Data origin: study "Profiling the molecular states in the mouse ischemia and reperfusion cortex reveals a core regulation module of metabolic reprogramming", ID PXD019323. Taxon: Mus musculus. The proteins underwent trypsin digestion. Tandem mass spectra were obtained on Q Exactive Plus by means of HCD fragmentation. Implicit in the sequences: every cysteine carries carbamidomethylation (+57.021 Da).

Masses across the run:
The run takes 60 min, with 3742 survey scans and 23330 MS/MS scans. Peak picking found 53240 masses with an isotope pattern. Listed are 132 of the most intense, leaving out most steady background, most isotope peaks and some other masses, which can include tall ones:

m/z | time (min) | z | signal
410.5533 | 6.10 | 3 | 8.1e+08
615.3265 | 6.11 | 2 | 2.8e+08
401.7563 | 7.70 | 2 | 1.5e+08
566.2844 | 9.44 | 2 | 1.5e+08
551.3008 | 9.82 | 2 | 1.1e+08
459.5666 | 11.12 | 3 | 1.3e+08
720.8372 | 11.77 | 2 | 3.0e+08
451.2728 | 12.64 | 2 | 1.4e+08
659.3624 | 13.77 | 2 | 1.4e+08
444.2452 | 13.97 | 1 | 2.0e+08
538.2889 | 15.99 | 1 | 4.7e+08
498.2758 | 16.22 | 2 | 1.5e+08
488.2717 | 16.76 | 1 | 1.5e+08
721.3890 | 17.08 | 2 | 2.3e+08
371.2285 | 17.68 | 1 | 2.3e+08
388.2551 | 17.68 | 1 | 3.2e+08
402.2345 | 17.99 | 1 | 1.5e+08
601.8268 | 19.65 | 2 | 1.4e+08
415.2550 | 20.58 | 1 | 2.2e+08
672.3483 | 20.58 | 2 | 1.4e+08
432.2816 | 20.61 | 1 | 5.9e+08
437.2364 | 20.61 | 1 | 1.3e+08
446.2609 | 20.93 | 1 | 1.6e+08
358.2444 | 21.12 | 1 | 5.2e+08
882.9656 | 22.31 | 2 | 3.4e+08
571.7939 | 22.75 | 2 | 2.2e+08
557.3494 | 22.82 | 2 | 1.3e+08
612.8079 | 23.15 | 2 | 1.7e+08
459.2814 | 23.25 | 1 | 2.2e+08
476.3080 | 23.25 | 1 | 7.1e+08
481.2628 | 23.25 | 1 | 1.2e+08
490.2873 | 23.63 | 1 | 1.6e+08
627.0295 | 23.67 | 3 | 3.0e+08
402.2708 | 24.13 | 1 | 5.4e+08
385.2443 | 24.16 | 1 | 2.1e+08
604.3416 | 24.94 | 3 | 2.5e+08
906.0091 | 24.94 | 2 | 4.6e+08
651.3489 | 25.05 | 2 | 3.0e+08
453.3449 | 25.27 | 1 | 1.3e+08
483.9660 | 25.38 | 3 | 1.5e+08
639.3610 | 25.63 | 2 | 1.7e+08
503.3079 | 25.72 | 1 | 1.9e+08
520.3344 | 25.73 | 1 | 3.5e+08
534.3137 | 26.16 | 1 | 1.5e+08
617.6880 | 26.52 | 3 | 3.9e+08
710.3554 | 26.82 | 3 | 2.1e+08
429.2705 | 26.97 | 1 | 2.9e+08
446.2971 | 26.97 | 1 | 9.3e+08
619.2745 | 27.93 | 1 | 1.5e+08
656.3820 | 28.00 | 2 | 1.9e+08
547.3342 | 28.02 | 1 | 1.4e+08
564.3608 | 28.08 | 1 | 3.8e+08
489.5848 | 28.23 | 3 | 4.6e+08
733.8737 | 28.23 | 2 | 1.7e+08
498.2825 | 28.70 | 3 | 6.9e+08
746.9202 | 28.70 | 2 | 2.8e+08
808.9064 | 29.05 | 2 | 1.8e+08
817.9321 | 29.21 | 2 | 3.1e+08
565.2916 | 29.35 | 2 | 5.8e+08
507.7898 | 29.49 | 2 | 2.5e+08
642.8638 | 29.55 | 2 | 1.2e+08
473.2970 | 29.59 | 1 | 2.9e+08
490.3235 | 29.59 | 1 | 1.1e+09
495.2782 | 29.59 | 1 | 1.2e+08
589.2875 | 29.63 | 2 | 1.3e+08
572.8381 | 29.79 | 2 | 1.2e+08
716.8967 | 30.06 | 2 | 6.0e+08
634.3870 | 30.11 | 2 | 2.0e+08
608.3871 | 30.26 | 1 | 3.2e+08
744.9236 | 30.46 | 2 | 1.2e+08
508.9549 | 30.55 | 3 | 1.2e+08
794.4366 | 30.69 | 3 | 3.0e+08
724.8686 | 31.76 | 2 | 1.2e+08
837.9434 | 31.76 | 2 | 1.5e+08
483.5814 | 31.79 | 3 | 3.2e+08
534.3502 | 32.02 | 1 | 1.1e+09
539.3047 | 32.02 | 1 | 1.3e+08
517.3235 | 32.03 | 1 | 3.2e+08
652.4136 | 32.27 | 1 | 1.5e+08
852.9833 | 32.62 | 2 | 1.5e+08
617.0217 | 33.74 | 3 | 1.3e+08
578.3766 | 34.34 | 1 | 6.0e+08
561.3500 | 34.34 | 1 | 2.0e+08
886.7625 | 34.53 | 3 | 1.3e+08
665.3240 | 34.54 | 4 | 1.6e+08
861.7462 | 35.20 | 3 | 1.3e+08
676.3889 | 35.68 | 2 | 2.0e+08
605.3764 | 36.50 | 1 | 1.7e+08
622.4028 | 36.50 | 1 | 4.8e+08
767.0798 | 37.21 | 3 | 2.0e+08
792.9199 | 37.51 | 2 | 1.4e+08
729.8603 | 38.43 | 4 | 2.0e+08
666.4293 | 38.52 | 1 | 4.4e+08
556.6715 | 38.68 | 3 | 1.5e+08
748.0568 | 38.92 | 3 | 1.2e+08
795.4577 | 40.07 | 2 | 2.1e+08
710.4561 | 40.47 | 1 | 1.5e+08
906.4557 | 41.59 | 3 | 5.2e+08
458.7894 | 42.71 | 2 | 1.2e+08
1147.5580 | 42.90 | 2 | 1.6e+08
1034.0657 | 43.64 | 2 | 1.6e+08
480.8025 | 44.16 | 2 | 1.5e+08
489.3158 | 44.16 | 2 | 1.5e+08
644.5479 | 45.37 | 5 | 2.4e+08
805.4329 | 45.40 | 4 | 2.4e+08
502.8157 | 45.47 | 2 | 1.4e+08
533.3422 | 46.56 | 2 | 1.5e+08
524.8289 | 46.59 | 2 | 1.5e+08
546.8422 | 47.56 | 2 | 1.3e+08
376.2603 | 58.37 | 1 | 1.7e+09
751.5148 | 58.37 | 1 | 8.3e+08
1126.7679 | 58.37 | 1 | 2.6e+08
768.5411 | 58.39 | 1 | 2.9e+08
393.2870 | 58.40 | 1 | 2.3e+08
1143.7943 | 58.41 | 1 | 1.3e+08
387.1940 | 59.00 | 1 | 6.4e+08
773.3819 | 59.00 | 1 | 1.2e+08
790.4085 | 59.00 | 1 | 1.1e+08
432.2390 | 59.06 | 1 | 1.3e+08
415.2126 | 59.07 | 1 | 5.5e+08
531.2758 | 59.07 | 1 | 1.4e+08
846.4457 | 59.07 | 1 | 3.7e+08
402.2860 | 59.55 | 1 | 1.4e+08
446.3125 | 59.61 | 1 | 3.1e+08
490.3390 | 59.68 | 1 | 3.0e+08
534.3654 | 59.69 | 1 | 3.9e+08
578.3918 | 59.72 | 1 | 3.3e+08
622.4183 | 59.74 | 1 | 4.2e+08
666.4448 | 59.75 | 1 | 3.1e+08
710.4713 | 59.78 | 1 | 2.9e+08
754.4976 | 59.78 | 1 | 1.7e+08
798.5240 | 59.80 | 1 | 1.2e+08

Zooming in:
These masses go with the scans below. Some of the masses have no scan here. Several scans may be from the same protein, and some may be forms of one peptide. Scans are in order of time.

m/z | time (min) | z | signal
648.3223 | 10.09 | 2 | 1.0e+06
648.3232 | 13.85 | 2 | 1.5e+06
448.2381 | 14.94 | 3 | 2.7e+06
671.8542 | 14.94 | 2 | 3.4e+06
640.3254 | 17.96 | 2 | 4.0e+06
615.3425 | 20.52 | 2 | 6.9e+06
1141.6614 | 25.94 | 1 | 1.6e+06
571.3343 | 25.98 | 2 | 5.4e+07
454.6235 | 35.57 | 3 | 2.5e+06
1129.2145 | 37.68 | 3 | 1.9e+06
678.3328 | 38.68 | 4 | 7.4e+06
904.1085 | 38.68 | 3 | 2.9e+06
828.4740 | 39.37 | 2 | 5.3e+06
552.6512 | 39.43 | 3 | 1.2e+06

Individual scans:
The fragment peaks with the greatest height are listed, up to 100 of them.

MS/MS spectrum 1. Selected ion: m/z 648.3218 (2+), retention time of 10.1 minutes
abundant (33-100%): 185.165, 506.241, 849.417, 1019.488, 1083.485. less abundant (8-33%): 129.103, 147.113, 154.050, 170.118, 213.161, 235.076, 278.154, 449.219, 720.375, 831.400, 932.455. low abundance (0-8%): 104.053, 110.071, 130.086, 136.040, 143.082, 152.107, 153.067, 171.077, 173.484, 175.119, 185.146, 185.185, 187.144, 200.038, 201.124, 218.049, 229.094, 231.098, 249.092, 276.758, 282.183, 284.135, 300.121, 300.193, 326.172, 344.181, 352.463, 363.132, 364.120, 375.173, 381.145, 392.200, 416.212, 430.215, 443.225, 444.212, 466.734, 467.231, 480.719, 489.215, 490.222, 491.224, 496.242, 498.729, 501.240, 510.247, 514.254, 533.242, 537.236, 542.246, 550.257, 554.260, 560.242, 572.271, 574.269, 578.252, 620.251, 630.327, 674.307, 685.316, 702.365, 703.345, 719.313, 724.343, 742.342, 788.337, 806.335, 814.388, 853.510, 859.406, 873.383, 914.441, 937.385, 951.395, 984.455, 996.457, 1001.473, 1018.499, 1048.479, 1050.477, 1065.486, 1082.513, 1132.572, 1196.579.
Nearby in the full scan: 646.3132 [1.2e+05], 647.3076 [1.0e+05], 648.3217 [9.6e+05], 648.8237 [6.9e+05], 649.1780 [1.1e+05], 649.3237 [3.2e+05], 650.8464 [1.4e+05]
Top candidate: VISM[+15.9949]EK[+86.0368]GGNMK [high]
Fragment matches:
ion	m/z
y1	147.113
y2	278.154
y3	392.200
y4	449.219
y5	506.241
y6	720.375
y7	849.417
y8	996.457
y8 2+	498.729
y9	1083.485
y9 2+	542.246
y10	1196.579
b2	213.161
b3	300.193
b9	1018.499
y1-H2O	129.103
y1-NH3	130.086
y3-NH3	375.173
y5-NH3	489.215
y6-NH3	703.345
y7-H2O	831.400
y8-CH4SO	932.455
y8-CH4SO 2+	466.734
y9-CH4SO	1019.488
y9-CH4SO 2+	510.247
y9-H2O 2+	533.242
y10-CH4SO	1132.572
b3-H2O	282.183
b8-NH3 2+	444.212
b9-NH3	1001.473
b9-NH3 2+	501.240
a2	185.165
int. IS	201.124
int. GGN	229.094
int. SM[+15.9949]	235.076
int. EK[+86.0368]-H2O	326.172
int. EK[+86.0368]	344.181
int. SM[+15.9949]E	364.120
int. K[+86.0368]GGN	443.225
int. SM[+15.9949]EK[+86.0368]	578.252
Imm-M	104.053
y8-CH4SO 2+ isotope	467.231

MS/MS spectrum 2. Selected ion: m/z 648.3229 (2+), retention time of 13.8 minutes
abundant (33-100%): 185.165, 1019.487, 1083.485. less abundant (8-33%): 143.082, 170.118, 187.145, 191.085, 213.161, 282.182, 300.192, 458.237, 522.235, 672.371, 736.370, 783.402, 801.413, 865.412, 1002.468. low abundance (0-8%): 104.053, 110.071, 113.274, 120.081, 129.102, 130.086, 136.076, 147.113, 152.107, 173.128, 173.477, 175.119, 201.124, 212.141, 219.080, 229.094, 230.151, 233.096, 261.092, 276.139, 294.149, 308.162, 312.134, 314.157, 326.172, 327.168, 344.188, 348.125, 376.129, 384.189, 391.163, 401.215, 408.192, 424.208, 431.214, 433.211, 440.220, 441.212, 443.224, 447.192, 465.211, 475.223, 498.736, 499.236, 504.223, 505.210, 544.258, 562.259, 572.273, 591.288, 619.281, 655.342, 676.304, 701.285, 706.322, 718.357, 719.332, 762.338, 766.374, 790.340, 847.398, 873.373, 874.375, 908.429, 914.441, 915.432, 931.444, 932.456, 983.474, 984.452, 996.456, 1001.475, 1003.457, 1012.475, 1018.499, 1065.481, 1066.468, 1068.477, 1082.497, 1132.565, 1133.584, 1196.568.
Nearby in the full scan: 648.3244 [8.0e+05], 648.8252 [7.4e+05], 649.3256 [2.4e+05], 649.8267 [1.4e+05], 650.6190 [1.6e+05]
The same precursor as scan 1, but 4 min later. A modification may sit on another residue here, which would move the fragments between the two sites. Recurring here: that scan's b2, b3, y1, y8, y8 2+, y9 and y10.
Top candidate: VISMEK[+86.0368]GGNM[+15.9949]K [high]
Fragment matches:
ion	m/z
y1	147.113
y2	294.149
y3	408.192
y4	465.211
y5	522.235
y6	736.370
y7	865.412
y7 2+	433.211
y8	996.456
y8 2+	498.736
y9	1083.485
y10	1196.568
b2	213.161
b3	300.192
y1-H2O	129.102
y1-NH3	130.086
y2-CH4SO	230.151
y2-H2O	276.139
y3-NH3	391.163
y4-CH4SO	401.215
y5-CH4SO	458.237
y5-NH3	505.210
y6-CH4SO	672.371
y7-CH4SO	801.413
y7-H2O	847.398
y7-H2O 2+	424.208
y8-CH4SO	932.456
y9-CH4SO	1019.487
y9-H2O	1065.481
y9-NH3	1066.468
y10-CH4SO	1132.565
b3-H2O	282.182
a2	185.165
int. IS-CO	173.128
int. SM-CO	191.085
int. IS	201.124
int. SM	219.080
int. GGN	229.094
int. ME-CO	233.096
int. ME	261.092
int. SME	348.125
int. GGNM[+15.9949]	376.129
int. K[+86.0368]GGN	443.224
int. MEK[+86.0368]	475.223
int. SMEK[+86.0368]	562.259
Imm-M	104.053

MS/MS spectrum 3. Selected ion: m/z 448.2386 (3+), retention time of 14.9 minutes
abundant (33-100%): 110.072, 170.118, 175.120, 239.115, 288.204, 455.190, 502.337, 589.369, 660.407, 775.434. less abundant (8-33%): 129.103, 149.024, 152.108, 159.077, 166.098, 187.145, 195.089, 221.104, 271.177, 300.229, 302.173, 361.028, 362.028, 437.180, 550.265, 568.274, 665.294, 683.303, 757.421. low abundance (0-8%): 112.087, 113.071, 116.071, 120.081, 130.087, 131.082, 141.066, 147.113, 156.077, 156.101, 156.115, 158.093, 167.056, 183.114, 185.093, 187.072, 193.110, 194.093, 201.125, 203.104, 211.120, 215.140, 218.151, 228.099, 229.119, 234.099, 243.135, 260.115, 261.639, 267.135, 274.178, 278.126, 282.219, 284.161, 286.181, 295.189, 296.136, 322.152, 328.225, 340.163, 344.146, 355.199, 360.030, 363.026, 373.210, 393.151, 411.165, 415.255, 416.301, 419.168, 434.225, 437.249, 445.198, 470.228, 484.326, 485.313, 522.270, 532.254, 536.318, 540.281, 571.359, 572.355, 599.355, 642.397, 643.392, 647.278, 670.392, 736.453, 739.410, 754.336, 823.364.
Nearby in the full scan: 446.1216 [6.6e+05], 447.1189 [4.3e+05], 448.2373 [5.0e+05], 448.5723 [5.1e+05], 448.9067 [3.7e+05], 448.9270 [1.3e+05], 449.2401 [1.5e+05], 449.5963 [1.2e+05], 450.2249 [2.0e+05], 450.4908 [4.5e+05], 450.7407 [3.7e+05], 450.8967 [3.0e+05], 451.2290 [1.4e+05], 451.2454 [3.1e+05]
Top candidate: HTTDLDASK[+86.0368]IR [high]
Fragment matches:
ion	m/z
y1	175.120
y2	288.204
y3	502.337
y4	589.369
y4 2+	295.189
y5	660.407
y6	775.434
b2	239.115
b3	340.163
b4	455.190
b4 2+	228.099
b5	568.274
b6	683.303
b7	754.336
y1-NH3	158.093
y2-NH3	271.177
y3-H2O	484.326
y3-NH3	485.313
y4-H2O	571.359
y4-H2O 2+	286.181
y5-H2O	642.397
y6-H2O	757.421
b2-H2O	221.104
b3-H2O	322.152
b4-H2O	437.180
b5-H2O	550.265
b6-H2O	665.294
b8-H2O	823.364
a2	211.120
a5	540.281
int. AS-CO	131.082
int. AS-H2O	141.066
int. AS	159.077
int. TT-H2O	185.093
int. DA	187.072
int. DL-CO	201.125
int. TT	203.104
int. DL	229.119
int. SK[+86.0368]-CO	274.178
int. SK[+86.0368]-H2O	284.161
int. K[+86.0368]I-CO	300.229
int. SK[+86.0368]	302.173
int. K[+86.0368]I	328.225
int. DLD	344.146
int. ASK[+86.0368]-H2O	355.199
int. ASK[+86.0368]	373.210
int. SK[+86.0368]I	415.255
int. TDLD	445.198
Imm-H	110.072
Imm-R-NH3	112.087

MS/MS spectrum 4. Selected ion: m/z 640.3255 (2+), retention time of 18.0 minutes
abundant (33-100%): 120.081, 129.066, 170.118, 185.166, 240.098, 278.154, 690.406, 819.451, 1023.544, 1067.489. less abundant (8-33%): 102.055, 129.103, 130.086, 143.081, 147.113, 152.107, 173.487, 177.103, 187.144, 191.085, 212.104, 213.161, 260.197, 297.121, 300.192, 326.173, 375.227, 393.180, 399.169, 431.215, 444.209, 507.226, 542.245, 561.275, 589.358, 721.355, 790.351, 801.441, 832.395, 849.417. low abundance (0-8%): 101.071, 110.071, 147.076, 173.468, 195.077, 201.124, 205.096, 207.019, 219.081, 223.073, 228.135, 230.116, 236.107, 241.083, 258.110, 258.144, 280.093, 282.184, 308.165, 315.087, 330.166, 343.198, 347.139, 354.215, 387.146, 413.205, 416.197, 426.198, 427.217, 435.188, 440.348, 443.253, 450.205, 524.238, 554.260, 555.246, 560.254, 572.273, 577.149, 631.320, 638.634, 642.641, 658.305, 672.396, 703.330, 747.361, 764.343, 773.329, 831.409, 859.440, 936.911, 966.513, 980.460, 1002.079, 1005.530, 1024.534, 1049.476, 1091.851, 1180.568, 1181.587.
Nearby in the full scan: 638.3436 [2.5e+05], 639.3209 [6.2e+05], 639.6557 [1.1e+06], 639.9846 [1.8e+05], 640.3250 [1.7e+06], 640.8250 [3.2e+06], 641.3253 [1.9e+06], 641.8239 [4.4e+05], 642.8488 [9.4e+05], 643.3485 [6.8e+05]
Relative to scan 1, this peptide measures about 15.99 Da lighter. Shared peaks include scan 1's b2, b3, y1, y2 and y7. Moved by the same mass: scan 1's y8 to 980.460, y9 to 1067.489, y10 to 1180.568.
Top candidate: VISMEK[+86.0368]GGNMK [high]
Fragment matches:
ion	m/z
y1	147.113
y2	278.154
y7	849.417
y8	980.460
y9	1067.489
y10	1180.568
b2	213.161
b3	300.192
y1-H2O	129.103
y1-NH3	130.086
y7-H2O	831.409
y7-NH3	832.395
y9-H2O	1049.476
b3-H2O	282.184
a2	185.166
prec-H2O 2+	631.320
Imm-E	102.055

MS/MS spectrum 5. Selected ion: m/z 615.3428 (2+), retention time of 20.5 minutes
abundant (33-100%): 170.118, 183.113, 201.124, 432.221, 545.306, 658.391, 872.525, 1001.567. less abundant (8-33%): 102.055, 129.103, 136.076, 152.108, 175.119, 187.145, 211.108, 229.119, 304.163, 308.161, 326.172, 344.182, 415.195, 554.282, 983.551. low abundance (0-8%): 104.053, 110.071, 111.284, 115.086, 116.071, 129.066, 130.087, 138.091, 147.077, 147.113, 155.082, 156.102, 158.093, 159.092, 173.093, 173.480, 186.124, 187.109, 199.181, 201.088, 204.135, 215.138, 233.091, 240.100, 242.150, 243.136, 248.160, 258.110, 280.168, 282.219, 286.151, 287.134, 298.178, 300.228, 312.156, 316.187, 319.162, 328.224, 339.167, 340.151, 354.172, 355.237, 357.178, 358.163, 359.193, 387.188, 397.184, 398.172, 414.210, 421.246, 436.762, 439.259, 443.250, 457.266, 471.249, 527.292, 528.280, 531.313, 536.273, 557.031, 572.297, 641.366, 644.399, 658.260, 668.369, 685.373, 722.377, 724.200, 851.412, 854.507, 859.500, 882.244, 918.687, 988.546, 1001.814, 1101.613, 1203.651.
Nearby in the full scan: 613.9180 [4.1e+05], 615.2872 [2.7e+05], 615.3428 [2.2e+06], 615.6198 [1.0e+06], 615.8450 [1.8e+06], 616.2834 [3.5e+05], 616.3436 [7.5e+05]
Top candidate: EVEK[+86.0368]LIQER [high]
Fragment matches:
ion	m/z
y1	175.119
y2	304.163
y3	432.221
y4	545.306
y5	658.391
y6	872.525
y6 2+	436.762
y7	1001.567
b2	229.119
b3	358.163
b4	572.297
b5	685.373
b8 2+	528.280
y1-NH3	158.093
y2-H2O	286.151
y2-NH3	287.134
y3-H2O	414.210
y3-NH3	415.195
y4-H2O	527.292
y5-NH3	641.366
y6-H2O	854.507
y7-H2O	983.551
b2-H2O	211.108
b3-H2O	340.151
b4-H2O	554.282
a1	102.055
a2	201.124
int. QE-H2O	240.100
int. IQ	242.150
int. QE	258.110
int. K[+86.0368]L-CO	300.228
int. EK[+86.0368]-CO	316.187
int. EK[+86.0368]-H2O	326.172
int. K[+86.0368]L	328.224
int. EK[+86.0368]	344.182
int. LIQ	355.237
int. EK[+86.0368]L-H2O	439.259
int. VEK[+86.0368]	443.250
int. EK[+86.0368]L	457.266

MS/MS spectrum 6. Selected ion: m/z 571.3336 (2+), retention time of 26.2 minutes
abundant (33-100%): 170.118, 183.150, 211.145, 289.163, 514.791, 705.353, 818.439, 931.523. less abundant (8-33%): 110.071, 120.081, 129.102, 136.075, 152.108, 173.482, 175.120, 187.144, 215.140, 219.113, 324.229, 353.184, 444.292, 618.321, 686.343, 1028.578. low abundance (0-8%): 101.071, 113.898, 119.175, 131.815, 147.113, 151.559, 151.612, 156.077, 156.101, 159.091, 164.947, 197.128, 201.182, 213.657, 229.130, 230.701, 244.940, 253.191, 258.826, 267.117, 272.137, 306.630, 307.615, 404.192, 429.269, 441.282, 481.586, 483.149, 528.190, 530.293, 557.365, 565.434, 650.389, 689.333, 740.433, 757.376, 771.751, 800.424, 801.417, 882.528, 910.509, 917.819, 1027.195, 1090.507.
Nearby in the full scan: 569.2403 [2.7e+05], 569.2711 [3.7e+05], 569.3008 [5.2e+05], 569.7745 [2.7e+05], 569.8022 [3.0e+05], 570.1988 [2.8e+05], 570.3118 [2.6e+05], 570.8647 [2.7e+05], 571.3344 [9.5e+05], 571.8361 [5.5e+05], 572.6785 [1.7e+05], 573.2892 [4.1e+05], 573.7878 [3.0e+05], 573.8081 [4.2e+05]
Top candidate: LPLLSK[+86.0368]DNR [high]
Fragment matches:
ion	m/z
y1	175.120
y2	289.163
y3	404.192
y4	618.321
y5	705.353
y5 2+	353.184
y6	818.439
y7	931.523
y8	1028.578
y8 2+	514.791
b2	211.145
b3	324.229
y2-NH3	272.137
y6-H2O	800.424
y6-NH3	801.417
a2	183.150

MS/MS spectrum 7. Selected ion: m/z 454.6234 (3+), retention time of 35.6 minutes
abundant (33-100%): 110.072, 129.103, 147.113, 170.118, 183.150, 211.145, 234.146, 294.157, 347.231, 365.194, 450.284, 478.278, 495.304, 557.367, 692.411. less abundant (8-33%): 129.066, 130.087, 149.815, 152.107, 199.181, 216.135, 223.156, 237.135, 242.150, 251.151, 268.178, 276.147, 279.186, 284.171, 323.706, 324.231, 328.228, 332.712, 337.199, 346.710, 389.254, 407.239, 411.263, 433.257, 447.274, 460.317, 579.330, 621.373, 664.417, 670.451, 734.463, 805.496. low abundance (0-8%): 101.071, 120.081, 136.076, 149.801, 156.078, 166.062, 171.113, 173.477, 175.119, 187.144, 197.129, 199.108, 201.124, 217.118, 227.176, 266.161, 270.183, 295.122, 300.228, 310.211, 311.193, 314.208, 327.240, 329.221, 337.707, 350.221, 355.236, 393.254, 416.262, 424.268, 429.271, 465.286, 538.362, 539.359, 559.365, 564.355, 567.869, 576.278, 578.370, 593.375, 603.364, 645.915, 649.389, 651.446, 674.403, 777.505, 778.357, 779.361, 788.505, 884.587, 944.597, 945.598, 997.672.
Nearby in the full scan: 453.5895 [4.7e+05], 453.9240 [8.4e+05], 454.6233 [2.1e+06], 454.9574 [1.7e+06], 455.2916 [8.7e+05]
Top candidate: AGVHIK[+86.0368]LPLLSK [high]
Fragment matches:
ion	m/z
y1	147.113
y2	234.146
y3	347.231
y4	460.317
y5	557.367
y5 2+	279.186
y6	670.451
y7	884.587
y8	997.672
y9 2+	567.869
y11 2+	645.915
b2	129.066
b4	365.194
b5	478.278
b6	692.411
b6 2+	346.710
b7	805.496
y1-H2O	129.103
y1-NH3	130.087
y2-H2O	216.135
y2-NH3	217.118
y3-H2O	329.221
y5-H2O	539.359
y5-H2O 2+	270.183
b6-H2O	674.403
b6-H2O 2+	337.707
a2	101.071
a4	337.199
a5	450.284
a6	664.417
a7	777.505
int. LP-CO	183.150
int. LL-CO	199.181
int. LS	201.124
int. LP	211.145
int. HI-CO	223.156
int. LL	227.176
int. VH	237.135
int. HI	251.151
int. GVH	294.157
int. LLS	314.208
int. LPL	324.231
int. VHI	350.221
int. GVHI	407.239
int. PLLS	411.263
int. HIK[+86.0368]	465.286
int. IK[+86.0368]LP	538.362
int. VHIK[+86.0368]	564.355
int. HIK[+86.0368]L	578.370
Imm-H	110.072

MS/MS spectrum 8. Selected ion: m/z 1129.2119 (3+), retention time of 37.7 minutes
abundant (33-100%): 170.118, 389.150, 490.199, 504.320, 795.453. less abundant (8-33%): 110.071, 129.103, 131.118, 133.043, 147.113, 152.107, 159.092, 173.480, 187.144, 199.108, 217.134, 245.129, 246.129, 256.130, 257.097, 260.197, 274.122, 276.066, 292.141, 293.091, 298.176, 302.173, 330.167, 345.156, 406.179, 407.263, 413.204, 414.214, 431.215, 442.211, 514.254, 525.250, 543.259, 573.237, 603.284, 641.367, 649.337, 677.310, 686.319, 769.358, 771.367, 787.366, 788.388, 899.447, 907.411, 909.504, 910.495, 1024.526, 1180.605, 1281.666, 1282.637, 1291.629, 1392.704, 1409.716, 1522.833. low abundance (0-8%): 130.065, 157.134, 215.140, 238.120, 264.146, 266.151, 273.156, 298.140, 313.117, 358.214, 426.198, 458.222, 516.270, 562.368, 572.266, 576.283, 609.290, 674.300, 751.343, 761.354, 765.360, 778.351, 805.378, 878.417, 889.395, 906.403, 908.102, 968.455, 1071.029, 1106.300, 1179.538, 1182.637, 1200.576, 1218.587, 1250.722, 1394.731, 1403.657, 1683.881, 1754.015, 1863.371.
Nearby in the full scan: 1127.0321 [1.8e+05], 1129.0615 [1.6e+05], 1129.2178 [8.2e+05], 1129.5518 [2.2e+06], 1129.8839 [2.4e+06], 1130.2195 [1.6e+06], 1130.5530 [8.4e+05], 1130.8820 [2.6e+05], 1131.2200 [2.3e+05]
Top candidate: LCDK[+86.0368]TTPTGWTLDQCIQTGVDNPGHPFIK [high]
Fragment matches:
ion	m/z
y1	147.113
y2	260.197
y3	407.263
y4	504.320
y5	641.367
y7	795.453
y8	909.504
y9	1024.526
y11	1180.605
y12	1281.666
y13	1409.716
b2	274.122
b3	389.150
b4	603.284
b6	805.378
y1-H2O	129.103
y13-NH3	1392.704
y23-NH3 2+	1282.637
b5-H2O	686.319
b6-H2O	787.366
a2	246.129
int. PTG-H2O	238.120
int. PTG	256.130
int. PGH	292.141
int. TLD	330.167
int. TGW	345.156
int. PFI	358.214
int. DK[+86.0368]T-H2O	413.204
int. VDNP	426.198
int. DK[+86.0368]T	431.215
int. PTGW	442.211
int. TLDQ	458.222
int. CDK[+86.0368]	490.199
int. PTGWT	543.259
Imm-H	110.071
Imm-C(cam)	133.043
Imm-W	159.092

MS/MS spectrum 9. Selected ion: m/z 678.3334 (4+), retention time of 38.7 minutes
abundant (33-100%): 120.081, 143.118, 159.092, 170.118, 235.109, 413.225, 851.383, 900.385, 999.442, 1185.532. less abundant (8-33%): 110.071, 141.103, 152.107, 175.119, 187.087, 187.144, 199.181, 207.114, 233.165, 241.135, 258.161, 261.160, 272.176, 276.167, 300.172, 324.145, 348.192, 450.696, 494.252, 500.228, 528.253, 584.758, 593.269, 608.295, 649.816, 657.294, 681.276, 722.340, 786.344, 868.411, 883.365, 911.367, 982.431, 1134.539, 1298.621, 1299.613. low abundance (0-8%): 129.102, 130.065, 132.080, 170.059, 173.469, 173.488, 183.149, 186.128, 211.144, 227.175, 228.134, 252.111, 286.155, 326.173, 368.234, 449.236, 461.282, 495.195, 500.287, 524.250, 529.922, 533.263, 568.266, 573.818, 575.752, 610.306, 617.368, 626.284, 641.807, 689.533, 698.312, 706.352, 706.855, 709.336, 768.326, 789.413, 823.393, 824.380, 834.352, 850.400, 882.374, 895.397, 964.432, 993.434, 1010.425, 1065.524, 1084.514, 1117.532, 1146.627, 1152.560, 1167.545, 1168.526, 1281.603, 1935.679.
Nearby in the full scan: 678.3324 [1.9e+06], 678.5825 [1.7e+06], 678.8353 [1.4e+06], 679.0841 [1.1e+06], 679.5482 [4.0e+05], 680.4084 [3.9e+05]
Top candidate: GIWHNNEK[+86.0368]SFLIWVNEEDHTR [high]
Fragment matches:
ion	m/z
y1	175.119
y2	276.167
y3	413.225
y3 2+	207.114
y4	528.253
y5	657.294
y6	786.344
y7	900.385
y7 2+	450.696
y8	999.442
y8 2+	500.228
y9	1185.532
y9 2+	593.269
y10	1298.621
y10 2+	649.816
y11 2+	706.352
y13 2+	823.393
b4	494.252
b5	608.295
b6	722.340
b7	851.383
b8	1065.524
b8 2+	533.263
b9	1152.560
b10	1299.613
b11 2+	706.855
y6-H2O	768.326
y7-H2O	882.374
y7-NH3	883.365
y8-NH3	982.431
y9-NH3 2+	584.758
b7-NH3	834.352
b8-H2O 2+	524.250
b9-H2O	1134.539
b9-NH3 2+	568.266
b10-H2O	1281.603
b10-NH3 2+	641.807
a2	143.118
int. LI-CO	199.181
int. LI	227.175
int. FL-CO	233.165
int. SF	235.109
int. HN	252.111
int. WV-CO	258.161
int. FL	261.160
int. IW-CO	272.176
int. WV	286.155
int. IW	300.172
int. WH	324.145
int. SFL	348.192
int. HNNE	495.195
Imm-H	110.071
Imm-F	120.081
Imm-W	159.092

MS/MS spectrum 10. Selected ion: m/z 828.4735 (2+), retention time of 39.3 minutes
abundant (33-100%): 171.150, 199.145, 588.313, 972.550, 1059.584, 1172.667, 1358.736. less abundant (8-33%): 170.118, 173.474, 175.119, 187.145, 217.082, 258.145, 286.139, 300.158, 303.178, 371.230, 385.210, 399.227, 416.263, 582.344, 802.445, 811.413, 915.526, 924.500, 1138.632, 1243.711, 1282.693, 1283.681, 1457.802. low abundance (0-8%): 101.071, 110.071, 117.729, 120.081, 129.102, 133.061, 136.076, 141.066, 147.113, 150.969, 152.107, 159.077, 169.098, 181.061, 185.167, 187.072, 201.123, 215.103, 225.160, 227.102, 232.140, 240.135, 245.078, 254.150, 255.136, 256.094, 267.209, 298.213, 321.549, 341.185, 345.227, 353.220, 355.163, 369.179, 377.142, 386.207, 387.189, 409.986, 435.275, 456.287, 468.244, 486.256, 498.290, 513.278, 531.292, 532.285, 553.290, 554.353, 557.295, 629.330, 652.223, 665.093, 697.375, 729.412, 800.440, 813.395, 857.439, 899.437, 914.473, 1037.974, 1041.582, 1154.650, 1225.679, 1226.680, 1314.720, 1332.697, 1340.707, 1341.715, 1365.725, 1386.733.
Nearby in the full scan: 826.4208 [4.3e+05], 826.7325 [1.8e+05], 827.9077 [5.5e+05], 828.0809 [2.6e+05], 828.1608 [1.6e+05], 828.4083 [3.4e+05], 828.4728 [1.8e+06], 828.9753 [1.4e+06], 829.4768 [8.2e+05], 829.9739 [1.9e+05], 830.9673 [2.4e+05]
Top candidate: VVVDALSGLK[+86.0368]GDLAGR [high]
Fragment matches:
ion	m/z
y1	175.119
y2	232.140
y3	303.178
y4	416.263
y5	531.292
y6	588.313
y7	802.445
y8	915.526
y9	972.550
y10	1059.584
y11	1172.667
y12	1243.711
y13	1358.736
y14	1457.802
b2	199.145
b3	298.213
y5-H2O	513.278
y10-H2O	1041.582
y11-H2O	1154.650
y12-NH3	1226.680
y13-NH3	1341.715
a2	171.150
int. DA-CO	159.077
int. DA	187.072
int. LS	201.123
int. VD	215.103
int. LSG-H2O	240.135
int. LSG	258.145
int. VDA	286.139
int. DAL	300.158
int. LSGL	371.230
int. VVDA	385.210
int. K[+86.0368]GD	387.189
int. VDAL	399.227

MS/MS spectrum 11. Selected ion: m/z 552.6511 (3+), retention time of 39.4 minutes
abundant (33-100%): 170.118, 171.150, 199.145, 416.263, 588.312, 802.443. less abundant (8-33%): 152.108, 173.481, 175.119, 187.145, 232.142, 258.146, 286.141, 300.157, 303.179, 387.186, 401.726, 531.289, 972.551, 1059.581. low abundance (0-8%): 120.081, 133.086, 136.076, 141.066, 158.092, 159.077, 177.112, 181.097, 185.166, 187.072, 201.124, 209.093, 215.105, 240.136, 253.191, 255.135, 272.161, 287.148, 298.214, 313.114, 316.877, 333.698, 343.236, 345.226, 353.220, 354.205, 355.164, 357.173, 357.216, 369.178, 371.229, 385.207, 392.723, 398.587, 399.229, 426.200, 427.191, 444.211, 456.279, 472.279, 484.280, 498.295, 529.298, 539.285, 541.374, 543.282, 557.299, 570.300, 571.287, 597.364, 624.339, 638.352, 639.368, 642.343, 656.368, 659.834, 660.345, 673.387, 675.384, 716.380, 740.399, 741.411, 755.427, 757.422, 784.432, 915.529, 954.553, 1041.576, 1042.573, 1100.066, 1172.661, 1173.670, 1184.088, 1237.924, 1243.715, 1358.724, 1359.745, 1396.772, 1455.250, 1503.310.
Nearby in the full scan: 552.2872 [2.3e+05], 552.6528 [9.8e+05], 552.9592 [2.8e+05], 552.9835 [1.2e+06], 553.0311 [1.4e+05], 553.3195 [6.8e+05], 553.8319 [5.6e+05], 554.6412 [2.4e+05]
The same neutral mass as scan 10, at another charge and at about the same time. The peaks in common include that scan's y6, y7, y8, y9, y10, y11, y12 and y13.
Top candidate: VVVDALSGLK[+86.0368]GDLAGR [high]
Fragment matches:
ion	m/z
y1	175.119
y2	232.142
y3	303.179
y4	416.263
y5	531.289
y6	588.312
y7	802.443
y7 2+	401.726
y8	915.529
y9	972.551
y10	1059.581
y11	1172.661
y12	1243.715
y13	1358.724
b2	199.145
b3	298.214
b5	484.280
b6	597.364
b8	741.411
y1-NH3	158.092
y6-H2O	570.300
y6-NH3	571.287
y7-H2O	784.432
y7-H2O 2+	392.723
y10-H2O	1041.576
a2	171.150
a5	456.279
int. DA-CO	159.077
int. DA	187.072
int. LS	201.124
int. VD	215.105
int. LSG-H2O	240.136
int. LSG	258.146
int. K[+86.0368]G	272.161
int. VDA	286.141
int. DAL	300.157
int. LSGL	371.229
int. VVDA	385.207
int. K[+86.0368]GD	387.186
int. SGLK[+86.0368]	472.279
y10-H2O isotope	1042.573
y11 isotope	1173.670

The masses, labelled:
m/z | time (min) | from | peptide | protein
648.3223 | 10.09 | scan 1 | VISM[+15.9949]EK[+86.0368]GGNMK | Ckmt1 (or a close relative)
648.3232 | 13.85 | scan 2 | VISMEK[+86.0368]GGNM[+15.9949]K | Ckmt1 (or a close relative)
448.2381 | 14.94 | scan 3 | HTTDLDASK[+86.0368]IR | Ckmt1
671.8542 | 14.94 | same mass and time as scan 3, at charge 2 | HTTDLDASK[+86.0368]IR | Ckmt1
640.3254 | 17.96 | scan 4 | VISMEK[+86.0368]GGNMK | Ckmt1 (or a close relative)
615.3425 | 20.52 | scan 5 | EVEK[+86.0368]LIQER | Ckmt1
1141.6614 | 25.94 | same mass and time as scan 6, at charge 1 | LPLLSK[+86.0368]DNR | Ckmt1
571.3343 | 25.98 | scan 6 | LPLLSK[+86.0368]DNR | Ckmt1
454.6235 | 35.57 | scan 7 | AGVHIK[+86.0368]LPLLSK | Ckmt1
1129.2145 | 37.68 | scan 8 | LCDK[+86.0368]TTPTGWTLDQCIQTGVDNPGHPFIK | Ckmt1
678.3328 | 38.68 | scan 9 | GIWHNNEK[+86.0368]SFLIWVNEEDHTR | Ckmt1
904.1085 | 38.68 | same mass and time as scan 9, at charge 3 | GIWHNNEK[+86.0368]SFLIWVNEEDHTR | Ckmt1
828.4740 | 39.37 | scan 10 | VVVDALSGLK[+86.0368]GDLAGR | Ckmt1
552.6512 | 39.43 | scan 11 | VVVDALSGLK[+86.0368]GDLAGR | Ckmt1

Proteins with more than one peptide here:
- Scans 1, 2, 3, 4, 5, 6, 7, 8, 9, 10 and 11: 8 peptides of Creatine kinase U-type, mitochondrial (Ckmt1, P30275). These scans cover residues 76-104, 141-151, 191-206, 250-281, 293-301 and 327-341 of its 418 residues. 1 of the peptides could also come from a close relative.